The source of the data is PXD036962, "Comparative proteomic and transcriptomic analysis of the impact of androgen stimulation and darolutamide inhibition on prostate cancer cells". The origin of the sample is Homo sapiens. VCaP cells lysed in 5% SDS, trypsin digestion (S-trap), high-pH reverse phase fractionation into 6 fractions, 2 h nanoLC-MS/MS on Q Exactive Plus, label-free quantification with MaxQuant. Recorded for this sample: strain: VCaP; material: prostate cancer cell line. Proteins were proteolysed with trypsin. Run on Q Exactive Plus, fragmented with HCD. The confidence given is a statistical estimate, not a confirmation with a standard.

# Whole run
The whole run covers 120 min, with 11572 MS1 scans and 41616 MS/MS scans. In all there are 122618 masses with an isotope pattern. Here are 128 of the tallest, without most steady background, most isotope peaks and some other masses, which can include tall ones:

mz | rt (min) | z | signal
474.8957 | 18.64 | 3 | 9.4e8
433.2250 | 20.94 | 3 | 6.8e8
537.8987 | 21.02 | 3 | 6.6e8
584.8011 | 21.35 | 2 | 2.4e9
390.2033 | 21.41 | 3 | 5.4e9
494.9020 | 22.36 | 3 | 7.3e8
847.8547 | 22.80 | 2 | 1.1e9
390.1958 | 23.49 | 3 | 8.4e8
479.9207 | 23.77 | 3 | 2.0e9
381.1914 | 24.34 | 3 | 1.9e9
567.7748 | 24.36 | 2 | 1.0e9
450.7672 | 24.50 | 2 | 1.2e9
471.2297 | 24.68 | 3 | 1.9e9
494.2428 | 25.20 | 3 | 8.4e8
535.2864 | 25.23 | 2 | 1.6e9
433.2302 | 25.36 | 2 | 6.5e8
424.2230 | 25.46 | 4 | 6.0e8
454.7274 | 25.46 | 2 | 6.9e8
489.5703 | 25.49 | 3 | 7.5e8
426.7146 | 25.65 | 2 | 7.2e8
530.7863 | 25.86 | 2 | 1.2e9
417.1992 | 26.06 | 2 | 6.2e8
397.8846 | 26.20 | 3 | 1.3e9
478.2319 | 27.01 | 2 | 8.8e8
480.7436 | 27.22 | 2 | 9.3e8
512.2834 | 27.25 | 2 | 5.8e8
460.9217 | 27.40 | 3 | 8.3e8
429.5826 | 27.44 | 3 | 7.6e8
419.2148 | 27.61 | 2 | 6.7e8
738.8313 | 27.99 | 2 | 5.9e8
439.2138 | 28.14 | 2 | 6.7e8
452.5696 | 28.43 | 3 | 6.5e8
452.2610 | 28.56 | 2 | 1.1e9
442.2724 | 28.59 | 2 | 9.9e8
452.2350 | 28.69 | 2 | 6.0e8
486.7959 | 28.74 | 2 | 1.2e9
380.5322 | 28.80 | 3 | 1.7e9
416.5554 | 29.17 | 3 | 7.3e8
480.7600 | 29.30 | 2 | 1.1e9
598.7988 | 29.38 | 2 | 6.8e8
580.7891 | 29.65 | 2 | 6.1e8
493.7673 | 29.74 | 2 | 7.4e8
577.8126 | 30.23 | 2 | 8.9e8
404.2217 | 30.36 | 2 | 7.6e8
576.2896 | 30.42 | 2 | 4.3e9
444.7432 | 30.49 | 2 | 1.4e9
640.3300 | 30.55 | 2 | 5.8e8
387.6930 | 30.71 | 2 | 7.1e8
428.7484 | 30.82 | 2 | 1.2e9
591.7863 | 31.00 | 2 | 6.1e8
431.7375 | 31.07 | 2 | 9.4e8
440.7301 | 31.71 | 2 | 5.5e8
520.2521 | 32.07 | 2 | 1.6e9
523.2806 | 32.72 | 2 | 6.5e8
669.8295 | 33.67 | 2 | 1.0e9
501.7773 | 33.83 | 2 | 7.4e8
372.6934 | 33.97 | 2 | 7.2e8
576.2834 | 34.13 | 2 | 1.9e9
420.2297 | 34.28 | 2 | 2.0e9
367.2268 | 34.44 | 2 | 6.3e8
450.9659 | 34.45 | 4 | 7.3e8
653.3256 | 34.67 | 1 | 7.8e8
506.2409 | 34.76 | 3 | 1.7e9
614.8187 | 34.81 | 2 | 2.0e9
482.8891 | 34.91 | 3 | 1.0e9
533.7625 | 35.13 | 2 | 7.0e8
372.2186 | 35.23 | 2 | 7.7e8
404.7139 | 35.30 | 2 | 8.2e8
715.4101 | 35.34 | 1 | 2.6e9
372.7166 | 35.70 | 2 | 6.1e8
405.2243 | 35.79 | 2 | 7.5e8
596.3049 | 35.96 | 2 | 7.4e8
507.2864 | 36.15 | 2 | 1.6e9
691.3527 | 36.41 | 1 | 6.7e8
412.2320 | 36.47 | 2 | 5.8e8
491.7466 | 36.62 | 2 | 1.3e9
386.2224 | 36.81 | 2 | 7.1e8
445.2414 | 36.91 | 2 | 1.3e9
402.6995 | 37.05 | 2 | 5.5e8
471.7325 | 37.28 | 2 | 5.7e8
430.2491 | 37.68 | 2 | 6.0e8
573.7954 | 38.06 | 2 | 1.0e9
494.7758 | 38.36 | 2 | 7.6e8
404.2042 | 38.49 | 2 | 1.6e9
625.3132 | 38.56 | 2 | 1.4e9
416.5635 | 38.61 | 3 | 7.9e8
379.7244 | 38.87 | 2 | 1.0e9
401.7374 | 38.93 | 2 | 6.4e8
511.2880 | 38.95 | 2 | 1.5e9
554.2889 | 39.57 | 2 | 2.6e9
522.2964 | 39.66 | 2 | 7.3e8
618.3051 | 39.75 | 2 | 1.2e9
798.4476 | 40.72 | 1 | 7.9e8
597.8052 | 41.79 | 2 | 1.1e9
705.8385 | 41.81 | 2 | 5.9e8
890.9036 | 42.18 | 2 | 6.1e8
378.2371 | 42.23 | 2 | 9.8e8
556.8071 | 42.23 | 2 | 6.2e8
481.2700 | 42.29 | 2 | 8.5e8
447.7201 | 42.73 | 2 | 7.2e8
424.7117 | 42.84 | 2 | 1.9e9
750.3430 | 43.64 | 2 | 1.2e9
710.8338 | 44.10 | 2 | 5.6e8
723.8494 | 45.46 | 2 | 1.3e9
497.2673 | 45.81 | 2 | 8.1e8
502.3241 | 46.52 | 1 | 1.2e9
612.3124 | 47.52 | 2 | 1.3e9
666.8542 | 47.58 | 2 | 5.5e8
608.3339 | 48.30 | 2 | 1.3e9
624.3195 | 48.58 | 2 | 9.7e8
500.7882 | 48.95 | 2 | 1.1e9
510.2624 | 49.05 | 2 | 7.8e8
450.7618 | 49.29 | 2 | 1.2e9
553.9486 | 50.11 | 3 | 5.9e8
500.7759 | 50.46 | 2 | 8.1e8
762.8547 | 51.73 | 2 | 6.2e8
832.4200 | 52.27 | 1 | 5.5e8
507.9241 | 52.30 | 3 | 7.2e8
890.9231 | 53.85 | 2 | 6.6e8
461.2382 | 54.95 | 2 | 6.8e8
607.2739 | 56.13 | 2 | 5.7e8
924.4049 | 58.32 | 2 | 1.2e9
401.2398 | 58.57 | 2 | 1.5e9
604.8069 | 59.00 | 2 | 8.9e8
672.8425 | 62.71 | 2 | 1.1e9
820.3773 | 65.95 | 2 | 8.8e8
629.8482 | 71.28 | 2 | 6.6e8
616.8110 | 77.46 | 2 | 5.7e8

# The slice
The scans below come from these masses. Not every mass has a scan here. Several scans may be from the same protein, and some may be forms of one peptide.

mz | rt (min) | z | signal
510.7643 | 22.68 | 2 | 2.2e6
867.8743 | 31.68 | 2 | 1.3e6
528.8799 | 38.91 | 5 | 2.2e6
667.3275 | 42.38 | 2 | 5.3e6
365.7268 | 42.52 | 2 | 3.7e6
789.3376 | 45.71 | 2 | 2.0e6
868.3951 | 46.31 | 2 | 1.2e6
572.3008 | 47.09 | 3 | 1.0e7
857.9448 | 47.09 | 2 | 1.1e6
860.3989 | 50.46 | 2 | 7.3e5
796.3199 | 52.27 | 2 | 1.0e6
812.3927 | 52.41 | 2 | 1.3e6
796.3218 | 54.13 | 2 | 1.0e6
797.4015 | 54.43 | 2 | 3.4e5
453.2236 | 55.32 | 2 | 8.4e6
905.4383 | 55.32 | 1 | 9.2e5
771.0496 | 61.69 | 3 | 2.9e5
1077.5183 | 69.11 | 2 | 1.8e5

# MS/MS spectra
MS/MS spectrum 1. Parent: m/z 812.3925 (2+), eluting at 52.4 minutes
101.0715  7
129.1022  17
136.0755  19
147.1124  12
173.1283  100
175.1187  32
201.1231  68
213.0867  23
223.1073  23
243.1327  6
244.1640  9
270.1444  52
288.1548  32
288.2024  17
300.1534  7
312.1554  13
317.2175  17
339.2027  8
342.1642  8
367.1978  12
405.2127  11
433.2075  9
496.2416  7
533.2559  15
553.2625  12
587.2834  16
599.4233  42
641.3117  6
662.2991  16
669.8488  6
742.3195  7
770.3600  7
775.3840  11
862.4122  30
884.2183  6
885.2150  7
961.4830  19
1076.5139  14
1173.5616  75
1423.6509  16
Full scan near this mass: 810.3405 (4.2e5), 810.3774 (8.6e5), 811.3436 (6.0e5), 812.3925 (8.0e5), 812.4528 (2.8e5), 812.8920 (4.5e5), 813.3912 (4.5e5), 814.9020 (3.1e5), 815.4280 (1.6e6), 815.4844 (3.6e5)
Best match: TVSYPDVSLEEQEK 99%
Protein: Ski-like protein (SKIL, P12757)
Matched peaks: 173.1283 a2; 1173.5616 y10; 201.1231 b2; 270.1444 b3-18; 288.1548 b3; 862.4122 y7; 213.0867 int(PD); 961.4830 y8; 136.0755 imm Y; 129.1022 y1-18; 662.2991 y5; 1423.6509 y12; 587.2834 y10^2; 533.2559 y4; 1076.5139 y9; 312.1554 int(PDV); 147.1124 y1; 775.3840 y6; 433.2075 b4-18; 101.0715 imm Q; 243.1327 int(LE); 641.3117 int(PDVSLE)

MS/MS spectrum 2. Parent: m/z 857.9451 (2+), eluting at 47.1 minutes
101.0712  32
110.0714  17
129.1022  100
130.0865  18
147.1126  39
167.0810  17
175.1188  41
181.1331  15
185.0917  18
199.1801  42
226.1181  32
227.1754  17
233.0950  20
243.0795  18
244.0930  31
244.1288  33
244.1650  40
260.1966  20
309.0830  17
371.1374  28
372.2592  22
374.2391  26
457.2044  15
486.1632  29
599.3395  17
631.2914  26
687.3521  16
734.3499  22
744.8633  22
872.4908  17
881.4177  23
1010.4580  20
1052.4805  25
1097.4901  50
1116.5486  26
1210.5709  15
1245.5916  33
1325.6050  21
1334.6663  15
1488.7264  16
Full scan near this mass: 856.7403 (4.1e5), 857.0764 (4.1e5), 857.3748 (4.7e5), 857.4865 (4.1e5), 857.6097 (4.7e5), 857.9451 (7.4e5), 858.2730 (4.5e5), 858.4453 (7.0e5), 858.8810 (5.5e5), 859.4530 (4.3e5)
Best match: ILDKEEDEQLQNLK 99%
Protein: Ras association domain-containing protein 3 (RASSF3, Q86WH2)
Matched peaks: 129.1022 y1-18; 199.1801 a2; 147.1126 y1; 1245.5916 y10; 101.0712 imm Q; 374.2391 y3; 1116.5486 y9; 744.8633 y12^2; 260.1966 y2; 130.0865 y1-17; 227.1754 b2; 872.4908 y7; 599.3395 b5; 687.3521 y11^2; 1488.7264 y12

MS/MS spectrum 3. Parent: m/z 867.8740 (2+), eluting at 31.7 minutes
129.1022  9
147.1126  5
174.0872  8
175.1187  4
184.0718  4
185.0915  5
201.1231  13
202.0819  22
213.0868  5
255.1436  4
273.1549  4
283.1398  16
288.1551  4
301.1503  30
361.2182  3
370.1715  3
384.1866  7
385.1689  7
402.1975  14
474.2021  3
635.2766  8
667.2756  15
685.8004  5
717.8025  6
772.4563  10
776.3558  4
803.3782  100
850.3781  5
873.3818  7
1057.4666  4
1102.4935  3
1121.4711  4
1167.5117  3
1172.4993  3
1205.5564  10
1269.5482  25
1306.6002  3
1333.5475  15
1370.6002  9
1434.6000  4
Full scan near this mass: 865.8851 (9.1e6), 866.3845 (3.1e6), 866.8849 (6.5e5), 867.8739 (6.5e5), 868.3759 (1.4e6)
Best match: NSVTPDM[Oxidation]MEEM[Oxidation]YKK 35%; alternatively NSVTPDMM[Oxidation]EEM[Oxidation]YKK 30%; alternatively NSVTPDM[Oxidation]M[Oxidation]EEMYKK 25%
Too few site-determining ions to place the modification firmly.
Protein: Large ribosomal subunit protein uL18 (RPL5, P46777)
Matched peaks (top candidate): 301.1503 b3; 1269.5482 y10-64; 202.0819 b2; 283.1398 b3-18; 1333.5475 y10; 667.2756 y10^2; 402.1975 b4; 129.1022 y1-18; 1370.6002 y11-64; 635.2766 y10-64^2; 174.0872 a2; 384.1866 b4-18; 385.1689 b4-17; 717.8025 y11^2; 685.8004 y11-64^2; 147.1126 y1; 184.0718 b2-18; 288.1551 int(SVT); 273.1549 a3; 1121.4711 y8; 1434.6000 y11; 1057.4666 y8-64; 1172.4993 y9-64

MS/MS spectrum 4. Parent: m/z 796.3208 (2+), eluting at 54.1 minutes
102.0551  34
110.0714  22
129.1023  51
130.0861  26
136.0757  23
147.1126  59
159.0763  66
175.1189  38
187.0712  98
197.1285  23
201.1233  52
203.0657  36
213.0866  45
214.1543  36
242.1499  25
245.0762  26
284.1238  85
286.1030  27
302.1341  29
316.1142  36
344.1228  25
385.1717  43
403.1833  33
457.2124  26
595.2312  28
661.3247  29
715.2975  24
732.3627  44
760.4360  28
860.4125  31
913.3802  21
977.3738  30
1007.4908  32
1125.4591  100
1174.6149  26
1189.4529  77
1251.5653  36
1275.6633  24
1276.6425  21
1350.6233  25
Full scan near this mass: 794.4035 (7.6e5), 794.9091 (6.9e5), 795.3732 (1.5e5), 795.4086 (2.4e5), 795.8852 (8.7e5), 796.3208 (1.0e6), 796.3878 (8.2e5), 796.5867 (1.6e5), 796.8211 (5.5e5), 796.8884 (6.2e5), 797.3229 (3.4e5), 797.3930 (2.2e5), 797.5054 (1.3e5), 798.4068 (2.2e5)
Best match: N[Deamidated]SVTPDMMEEM[Oxidation]YK 98%
Protein: Large ribosomal subunit protein uL18 (RPL5, P46777)
Matched peaks: 1125.4591 y9-64; 284.1238 b3-18; 1189.4529 y9; 147.1126 y1; 129.1023 y1-18; 385.1717 b4-18; 203.0657 b2; 102.0551 imm E; 403.1833 b4; 977.3738 y7; 302.1341 b3; 595.2312 y9^2; 130.0861 y1-17; 457.2124 y3; 715.2975 y5; 136.0757 imm Y; 913.3802 y7-64

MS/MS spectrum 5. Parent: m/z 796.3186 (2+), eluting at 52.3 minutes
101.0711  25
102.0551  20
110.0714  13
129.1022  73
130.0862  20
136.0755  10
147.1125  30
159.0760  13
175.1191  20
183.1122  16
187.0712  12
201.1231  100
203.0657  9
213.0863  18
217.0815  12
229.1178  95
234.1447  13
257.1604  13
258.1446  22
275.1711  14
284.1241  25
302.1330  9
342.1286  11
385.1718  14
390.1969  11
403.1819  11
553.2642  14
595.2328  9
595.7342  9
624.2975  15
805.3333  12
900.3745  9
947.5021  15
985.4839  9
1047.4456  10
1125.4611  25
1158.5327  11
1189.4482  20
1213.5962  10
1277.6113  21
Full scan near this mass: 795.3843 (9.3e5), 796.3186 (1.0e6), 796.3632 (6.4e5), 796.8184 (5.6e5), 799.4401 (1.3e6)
Best match: N[Deamidated]SVTPDMM[Oxidation]EEMYK 30%; alternatively N[Deamidated]SVTPDM[Oxidation]MEEMYK 30%; alternatively N[Deamidated]SVTPDMMEEM[Oxidation]YK 10%; alternatively something else 30%
Too few site-determining ions to place the modification firmly.
Protein: Large ribosomal subunit protein uL18 (RPL5, P46777), if the peptide is right
Matched peaks (top candidate): 129.1022 y1-18; 147.1125 y1; 284.1241 b3-18; 1125.4611 y9-64; 1189.4482 y9; 130.0862 y1-17; 102.0551 imm E; 385.1718 b4-18; 403.1819 b4; 136.0755 imm Y; 595.7342 y9^2 iso1; 302.1330 b3; 203.0657 b2; 595.2328 y9^2

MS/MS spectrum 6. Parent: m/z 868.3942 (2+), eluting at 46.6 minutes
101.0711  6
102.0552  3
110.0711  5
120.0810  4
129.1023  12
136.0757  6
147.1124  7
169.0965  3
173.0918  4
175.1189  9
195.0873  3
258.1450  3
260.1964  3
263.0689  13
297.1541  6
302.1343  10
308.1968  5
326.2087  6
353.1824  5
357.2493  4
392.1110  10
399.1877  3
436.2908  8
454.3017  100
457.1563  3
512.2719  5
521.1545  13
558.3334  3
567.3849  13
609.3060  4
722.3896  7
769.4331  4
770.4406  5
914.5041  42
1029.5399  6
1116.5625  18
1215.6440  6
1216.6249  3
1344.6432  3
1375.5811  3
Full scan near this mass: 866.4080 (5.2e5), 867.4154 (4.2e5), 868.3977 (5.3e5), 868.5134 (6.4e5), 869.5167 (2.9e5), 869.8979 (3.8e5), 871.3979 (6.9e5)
Best match: M[Oxidation]DEEVSDPTSAAAQLR 99%
Protein: UV-stimulated scaffold protein A (UVSSA, Q2YD98)
Matched peaks: 914.5041 y9; 1116.5625 y11; 263.0689 b2; 521.1545 b4; 392.1110 b3; 302.1343 int(VSD); 175.1189 y1; 101.0711 imm Q; 1029.5399 y10; 558.3334 y5; 102.0552 imm E; 399.1877 int(VSDP); 457.1563 b4-64

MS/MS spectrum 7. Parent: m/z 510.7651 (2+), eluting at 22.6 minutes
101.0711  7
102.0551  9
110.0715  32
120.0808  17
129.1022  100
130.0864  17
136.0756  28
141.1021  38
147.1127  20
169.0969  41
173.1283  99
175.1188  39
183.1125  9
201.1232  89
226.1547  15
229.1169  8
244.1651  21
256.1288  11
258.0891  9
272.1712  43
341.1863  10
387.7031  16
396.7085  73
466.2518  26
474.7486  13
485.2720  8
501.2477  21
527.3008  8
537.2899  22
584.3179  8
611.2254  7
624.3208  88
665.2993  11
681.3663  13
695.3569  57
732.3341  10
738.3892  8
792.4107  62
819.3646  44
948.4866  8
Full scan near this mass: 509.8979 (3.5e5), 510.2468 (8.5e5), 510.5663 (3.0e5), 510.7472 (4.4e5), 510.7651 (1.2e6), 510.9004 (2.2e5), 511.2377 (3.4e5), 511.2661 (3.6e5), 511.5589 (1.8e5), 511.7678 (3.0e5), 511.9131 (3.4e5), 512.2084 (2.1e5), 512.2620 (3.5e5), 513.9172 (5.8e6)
Best match: DLPASAGHPR 99%
Protein: UV-stimulated scaffold protein A (UVSSA, Q2YD98)
Matched peaks: 201.1232 a2; 624.3208 y6; 396.7085 y8^2; 792.4107 y8; 695.3569 y7; 272.1712 y2; 169.0969 int(PA); 175.1188 y1; 141.1021 int(PA-28); 110.0715 imm H; 466.2518 y4; 537.2899 y5; 387.7031 y8-18^2; 256.1288 int(PAS); 229.1169 b2

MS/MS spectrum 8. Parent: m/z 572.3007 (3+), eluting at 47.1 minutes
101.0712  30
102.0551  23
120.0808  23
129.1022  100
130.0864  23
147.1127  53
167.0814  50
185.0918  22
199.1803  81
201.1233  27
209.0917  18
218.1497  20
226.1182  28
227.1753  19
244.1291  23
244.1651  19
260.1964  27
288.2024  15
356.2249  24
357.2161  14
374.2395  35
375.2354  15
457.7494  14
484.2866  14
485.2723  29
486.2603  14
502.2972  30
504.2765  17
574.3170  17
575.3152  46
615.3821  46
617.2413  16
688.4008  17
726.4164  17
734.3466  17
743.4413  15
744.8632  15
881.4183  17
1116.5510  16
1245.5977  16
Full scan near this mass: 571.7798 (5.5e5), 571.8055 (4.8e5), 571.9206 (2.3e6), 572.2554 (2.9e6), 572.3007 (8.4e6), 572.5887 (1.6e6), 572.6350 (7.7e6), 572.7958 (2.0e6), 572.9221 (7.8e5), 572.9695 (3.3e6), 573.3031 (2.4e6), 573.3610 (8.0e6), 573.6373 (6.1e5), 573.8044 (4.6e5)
The same neutral mass as scan 2, at another charge and at about the same time. Recurring here: scan 2's b2, y1, y2, y3, y9, y10 and y12^2.
Best match: ILDKEEDEQLQNLK 99%
Protein: Ras association domain-containing protein 3 (RASSF3, Q86WH2)
Matched peaks: 129.1022 y1-18; 199.1803 a2; 147.1127 y1; 615.3821 y5; 374.2395 y3; 101.0712 imm Q; 502.2972 y4; 485.2723 y4-17; 260.1964 y2; 130.0864 y1-17; 102.0551 imm E; 244.1291 int(DK); 227.1753 b2; 726.4164 y6-17; 1245.5977 y10; 1116.5510 y9; 744.8632 y12^2; 743.4413 y6; 357.2161 y3-17; 484.2866 y4-18

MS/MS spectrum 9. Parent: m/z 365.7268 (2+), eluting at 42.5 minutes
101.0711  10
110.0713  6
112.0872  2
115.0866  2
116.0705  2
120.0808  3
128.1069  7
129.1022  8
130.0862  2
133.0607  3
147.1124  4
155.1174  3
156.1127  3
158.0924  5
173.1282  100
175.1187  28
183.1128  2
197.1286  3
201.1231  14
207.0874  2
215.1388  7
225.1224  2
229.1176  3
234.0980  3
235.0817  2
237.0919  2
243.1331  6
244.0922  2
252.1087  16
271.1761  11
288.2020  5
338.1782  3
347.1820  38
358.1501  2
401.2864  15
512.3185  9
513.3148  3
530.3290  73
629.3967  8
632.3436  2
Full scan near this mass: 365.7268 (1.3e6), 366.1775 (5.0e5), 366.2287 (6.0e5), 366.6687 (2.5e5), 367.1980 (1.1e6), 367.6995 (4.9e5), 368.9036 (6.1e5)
Best match: unidentified

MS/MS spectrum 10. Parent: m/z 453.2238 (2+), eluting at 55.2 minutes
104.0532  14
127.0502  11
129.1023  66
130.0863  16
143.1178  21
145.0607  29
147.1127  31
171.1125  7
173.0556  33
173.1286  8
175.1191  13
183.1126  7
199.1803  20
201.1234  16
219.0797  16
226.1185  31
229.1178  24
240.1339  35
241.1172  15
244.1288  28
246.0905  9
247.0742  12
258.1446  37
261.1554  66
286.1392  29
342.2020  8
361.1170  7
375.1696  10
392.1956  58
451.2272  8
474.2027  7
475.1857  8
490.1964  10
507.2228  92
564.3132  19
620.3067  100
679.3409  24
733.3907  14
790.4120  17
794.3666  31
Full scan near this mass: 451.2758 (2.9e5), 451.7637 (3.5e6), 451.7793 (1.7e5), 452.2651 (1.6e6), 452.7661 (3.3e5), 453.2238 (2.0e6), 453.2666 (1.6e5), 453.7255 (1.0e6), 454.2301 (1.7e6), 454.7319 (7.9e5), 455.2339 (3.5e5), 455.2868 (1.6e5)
Best match: N[Deamidated]GLLDMNK 99%
Protein: ERI1 exoribonuclease 3 (ERI3, O43414)
Matched peaks: 620.3067 y5; 507.2228 y4; 129.1023 y1-18; 261.1554 y2; 392.1956 y3; 258.1446 a3; 173.0556 b2; 147.1127 y1; 286.1392 b3; 145.0607 a2; 244.1288 y2-17; 229.1178 int(LD); 143.1178 int(GL-28); 790.4120 y7; 201.1234 int(LD-28); 130.0863 y1-17; 219.0797 int(DM-28); 104.0532 imm M; 733.3907 y6; 247.0742 int(DM); 375.1696 y3-17; 490.1964 y4-17; 246.0905 int(MN); 342.2020 int(LLD); 171.1125 int(GL); 474.2027 int(LDMN); 361.1170 int(DMN)

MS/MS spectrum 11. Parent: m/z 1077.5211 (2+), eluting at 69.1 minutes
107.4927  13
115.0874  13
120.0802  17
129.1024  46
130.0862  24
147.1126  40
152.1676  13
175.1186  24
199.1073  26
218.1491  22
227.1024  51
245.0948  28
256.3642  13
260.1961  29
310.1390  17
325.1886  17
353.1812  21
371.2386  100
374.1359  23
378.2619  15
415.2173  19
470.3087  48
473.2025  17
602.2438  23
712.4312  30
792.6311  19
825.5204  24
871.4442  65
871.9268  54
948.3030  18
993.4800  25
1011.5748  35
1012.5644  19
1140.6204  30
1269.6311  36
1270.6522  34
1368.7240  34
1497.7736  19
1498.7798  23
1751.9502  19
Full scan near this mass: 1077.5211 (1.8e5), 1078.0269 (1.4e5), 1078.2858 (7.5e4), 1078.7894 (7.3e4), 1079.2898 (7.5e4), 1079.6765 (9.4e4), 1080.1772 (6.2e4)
Best match: GEPEPM[Oxidation]EVEEGELEIVPVR 99%
Protein: Nuclear cap-binding protein subunit 3 (NCBP3, Q53F19)
Matched peaks: 371.2386 y3; 871.4442 y15^2; 470.3087 y4; 1011.5748 y9; 1368.7240 y12; 712.4312 y6; 1140.6204 y10; 825.5204 y7; 175.1186 y1; 374.1359 int(EPM[Oxidation]); 1498.7798 y13 iso1; 602.2438 int(PM[Oxidation]EVE); 1497.7736 y13; 473.2025 int(PM[Oxidation]EV)

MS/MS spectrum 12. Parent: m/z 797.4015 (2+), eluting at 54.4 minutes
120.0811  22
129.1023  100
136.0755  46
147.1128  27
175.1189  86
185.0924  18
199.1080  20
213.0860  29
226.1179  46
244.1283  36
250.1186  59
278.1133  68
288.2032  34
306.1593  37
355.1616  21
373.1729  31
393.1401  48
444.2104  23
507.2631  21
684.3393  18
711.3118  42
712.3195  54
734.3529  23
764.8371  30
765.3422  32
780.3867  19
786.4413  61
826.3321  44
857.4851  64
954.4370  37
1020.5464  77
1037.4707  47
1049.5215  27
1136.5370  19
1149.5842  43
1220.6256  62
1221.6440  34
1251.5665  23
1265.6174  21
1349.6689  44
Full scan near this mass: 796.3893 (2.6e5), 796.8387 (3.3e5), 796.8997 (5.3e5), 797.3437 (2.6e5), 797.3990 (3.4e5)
Best match: DKEAEYAGQLAELR with an M+1 precursor 99%
Protein: Ski-like protein (SKIL, P12757)
Matched peaks: 175.1189 y1; 1020.5464 y9; 857.4851 y8; 1220.6256 y11; 786.4413 y7; 226.1179 b2-18; 136.0755 imm Y; 1349.6689 y12; 1149.5842 y10; 244.1283 b2; 288.2032 y2; 373.1729 b3; 444.2104 b4; 355.1616 b3-18

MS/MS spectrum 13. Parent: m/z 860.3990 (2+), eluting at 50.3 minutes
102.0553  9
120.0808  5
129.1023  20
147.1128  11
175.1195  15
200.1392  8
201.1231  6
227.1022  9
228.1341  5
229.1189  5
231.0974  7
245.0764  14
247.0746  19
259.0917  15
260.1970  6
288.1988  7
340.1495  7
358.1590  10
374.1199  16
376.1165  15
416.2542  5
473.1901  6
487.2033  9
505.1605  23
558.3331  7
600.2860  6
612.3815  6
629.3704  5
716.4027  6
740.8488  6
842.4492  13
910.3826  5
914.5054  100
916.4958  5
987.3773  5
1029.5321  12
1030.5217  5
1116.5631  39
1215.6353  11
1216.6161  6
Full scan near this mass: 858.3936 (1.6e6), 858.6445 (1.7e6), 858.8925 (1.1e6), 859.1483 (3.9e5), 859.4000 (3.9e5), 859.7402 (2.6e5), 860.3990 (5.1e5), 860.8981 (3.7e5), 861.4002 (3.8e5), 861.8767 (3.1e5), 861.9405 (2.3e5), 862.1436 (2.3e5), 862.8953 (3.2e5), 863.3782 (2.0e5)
Against scan 6, this peptide measures about 15.99 Da lighter. Shared peaks include that scan's y1, y5, y9, y10 and y11. Shifted by that mass: that scan's b2 to 247.0746, b3 to 376.1165, b4 to 505.1605.
Best match: MDEEVSDPTSAAAQLR 99%
Protein: UV-stimulated scaffold protein A (UVSSA, Q2YD98)
Matched peaks: 914.5054 y9; 1116.5631 y11; 505.1605 b4; 247.0746 b2; 374.1199 int(DEE); 376.1165 b3; 175.1195 y1; 259.0917 int(EE); 245.0764 int(DE); 1029.5321 y10; 1215.6353 y12; 358.1590 int(EEV); 102.0553 imm E; 558.3331 y5; 288.1988 y2; 231.0974 int(EE-28); 340.1495 int(EEV-18); 716.4027 y7; 201.1231 int(EV-28); 473.1901 int(DEEV); 629.3704 y6; 416.2542 y3; 229.1189 int(EV)

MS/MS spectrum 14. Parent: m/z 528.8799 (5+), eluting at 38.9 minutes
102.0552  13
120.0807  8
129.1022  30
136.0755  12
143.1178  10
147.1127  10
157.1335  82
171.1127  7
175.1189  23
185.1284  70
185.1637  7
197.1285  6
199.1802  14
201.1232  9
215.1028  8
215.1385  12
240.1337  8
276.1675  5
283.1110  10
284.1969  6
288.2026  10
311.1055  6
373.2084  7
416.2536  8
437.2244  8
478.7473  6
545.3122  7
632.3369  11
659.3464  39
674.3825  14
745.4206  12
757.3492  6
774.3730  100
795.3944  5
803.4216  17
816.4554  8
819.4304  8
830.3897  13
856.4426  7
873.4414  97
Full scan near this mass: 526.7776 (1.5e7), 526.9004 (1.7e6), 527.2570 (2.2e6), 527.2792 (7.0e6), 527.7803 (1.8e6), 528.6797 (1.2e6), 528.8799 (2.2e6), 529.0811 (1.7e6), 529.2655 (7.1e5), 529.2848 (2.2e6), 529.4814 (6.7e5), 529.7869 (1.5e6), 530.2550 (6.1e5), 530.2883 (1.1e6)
Best match: VAEKEELEQGSRPAPTLEEEKIR with an M+2 precursor 55%; alternatively something else 45%
Protein: SH2 domain-containing protein 4A (SH2D4A, Q9H788), if the peptide is right
Matched peaks: 175.1189 y1; 803.4216 y6; 674.3825 y5; 102.0552 imm E; 143.1178 a2; 288.2026 y2; 171.1127 b2

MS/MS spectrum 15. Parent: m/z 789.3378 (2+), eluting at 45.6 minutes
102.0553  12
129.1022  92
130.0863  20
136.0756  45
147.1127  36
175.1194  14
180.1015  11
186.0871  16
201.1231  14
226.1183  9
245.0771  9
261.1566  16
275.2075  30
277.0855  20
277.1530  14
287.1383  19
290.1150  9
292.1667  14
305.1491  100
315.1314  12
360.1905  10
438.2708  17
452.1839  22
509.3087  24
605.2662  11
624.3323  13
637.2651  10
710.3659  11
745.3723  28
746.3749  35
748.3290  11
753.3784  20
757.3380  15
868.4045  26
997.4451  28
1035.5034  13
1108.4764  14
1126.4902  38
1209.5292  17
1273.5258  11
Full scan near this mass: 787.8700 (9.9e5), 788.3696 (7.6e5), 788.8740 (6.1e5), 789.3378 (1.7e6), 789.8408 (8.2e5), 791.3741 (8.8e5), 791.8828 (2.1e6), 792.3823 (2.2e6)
Best match: [Formyl]-YLM[Oxidation]EEDEDAYKK 85%; alternatively something else 15%
Protein: Large ribosomal subunit protein uL18 (RPL5, P46777)
Matched peaks: 305.1491 b2; 129.1022 y1-18; 136.0756 imm Y; 1126.4902 y9; 147.1127 y1; 275.2075 y2; 997.4451 y8; 868.4045 y7; 509.3087 y4; 452.1839 b3; 130.0863 y1-17; 753.3784 y6; 277.0855 int(M[Oxidation]E); 287.1383 b2-18; 1209.5292 y10-64; 438.2708 y3; 757.3380 prec-64^2; 1108.4764 y9-18; 292.1667 int(YK); 277.1530 a2; 624.3323 y5; 102.0553 imm E; 605.2662 y10-64^2; 1273.5258 y10; 637.2651 y10^2; 245.0771 int(ED)

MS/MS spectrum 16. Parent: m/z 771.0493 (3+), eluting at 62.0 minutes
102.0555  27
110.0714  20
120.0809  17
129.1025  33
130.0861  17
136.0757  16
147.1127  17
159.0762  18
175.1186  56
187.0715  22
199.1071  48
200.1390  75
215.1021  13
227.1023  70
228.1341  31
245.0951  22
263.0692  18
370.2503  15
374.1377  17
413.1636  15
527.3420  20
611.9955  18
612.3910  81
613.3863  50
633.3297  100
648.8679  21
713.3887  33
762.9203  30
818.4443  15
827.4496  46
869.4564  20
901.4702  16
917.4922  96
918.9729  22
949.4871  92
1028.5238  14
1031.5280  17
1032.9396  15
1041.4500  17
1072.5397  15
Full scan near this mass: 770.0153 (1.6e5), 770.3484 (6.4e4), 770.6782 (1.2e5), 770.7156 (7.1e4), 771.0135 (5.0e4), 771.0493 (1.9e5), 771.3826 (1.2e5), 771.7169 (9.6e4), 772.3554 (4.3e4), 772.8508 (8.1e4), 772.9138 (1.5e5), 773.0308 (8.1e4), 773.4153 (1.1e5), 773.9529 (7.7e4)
Best match: GEPEPM[Oxidation]EVEEGELEIVPVRR with an M+1 precursor 90%
Protein: Nuclear cap-binding protein subunit 3 (NCBP3, Q53F19)
Matched peaks: 917.4922 y16-64^2; 949.4871 y16^2; 175.1186 y1; 827.4496 y14^2; 713.3887 y12^2; 762.9203 y13^2; 102.0555 imm E; 187.0715 b2; 648.8679 y11^2; 527.3420 y4; 159.0762 a2; 374.1377 int(EPM[Oxidation]); 413.1636 b4; 370.2503 y6^2; 818.4443 y14-18^2

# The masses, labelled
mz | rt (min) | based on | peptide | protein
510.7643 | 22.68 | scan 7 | DLPASAGHPR | UVSSA
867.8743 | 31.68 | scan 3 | NSVTPDM[Oxidation]MEEM[Oxidation]YKK (site uncertain) | RPL5
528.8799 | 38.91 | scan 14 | VAEKEELEQGSRPAPTLEEEKIR with an M+2 precursor (uncertain) | SH2D4A, if the peptide is right
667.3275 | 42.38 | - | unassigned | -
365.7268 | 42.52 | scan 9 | unassigned | -
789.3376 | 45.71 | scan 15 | [Formyl]-YLM[Oxidation]EEDEDAYKK | RPL5
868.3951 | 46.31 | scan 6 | M[Oxidation]DEEVSDPTSAAAQLR | UVSSA
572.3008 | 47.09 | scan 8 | ILDKEEDEQLQNLK | RASSF3
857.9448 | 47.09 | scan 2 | ILDKEEDEQLQNLK | RASSF3
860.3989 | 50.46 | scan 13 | MDEEVSDPTSAAAQLR | UVSSA
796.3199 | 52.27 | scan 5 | N[Deamidated]SVTPDMM[Oxidation]EEMYK (only a guess) | RPL5, if the peptide is right
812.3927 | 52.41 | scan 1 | TVSYPDVSLEEQEK | SKIL
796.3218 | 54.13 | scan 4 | N[Deamidated]SVTPDMMEEM[Oxidation]YK | RPL5
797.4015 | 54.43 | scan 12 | DKEAEYAGQLAELR with an M+1 precursor | SKIL
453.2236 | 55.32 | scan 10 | N[Deamidated]GLLDMNK | ERI3
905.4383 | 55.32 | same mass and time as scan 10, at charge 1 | N[Deamidated]GLLDMNK | ERI3
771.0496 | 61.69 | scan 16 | GEPEPM[Oxidation]EVEEGELEIVPVRR with an M+1 precursor | NCBP3
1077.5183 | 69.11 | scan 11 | GEPEPM[Oxidation]EVEEGELEIVPVR | NCBP3

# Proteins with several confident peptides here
- Scans 1 and 12: 2 peptides of Ski-like protein (SKIL, P12757). These scans cover residues 450-463 and 624-637 of its 684 residues.
- Scans 3, 4 and 15: 3 peptides of Large ribosomal subunit protein uL18 (RPL5, P46777). These scans cover residues 210-221 and 229-242 of its 297 residues. Scan 5 may belong here too.
- Scans 6, 7 and 13: 2 peptides of UV-stimulated scaffold protein A (UVSSA, Q2YD98). These scans cover residues 256-265 and 450-465 of its 709 residues.
- Scans 11 and 16: 2 peptides of Nuclear cap-binding protein subunit 3 (NCBP3, Q53F19). These scans cover residues 35-54 of its 620 residues.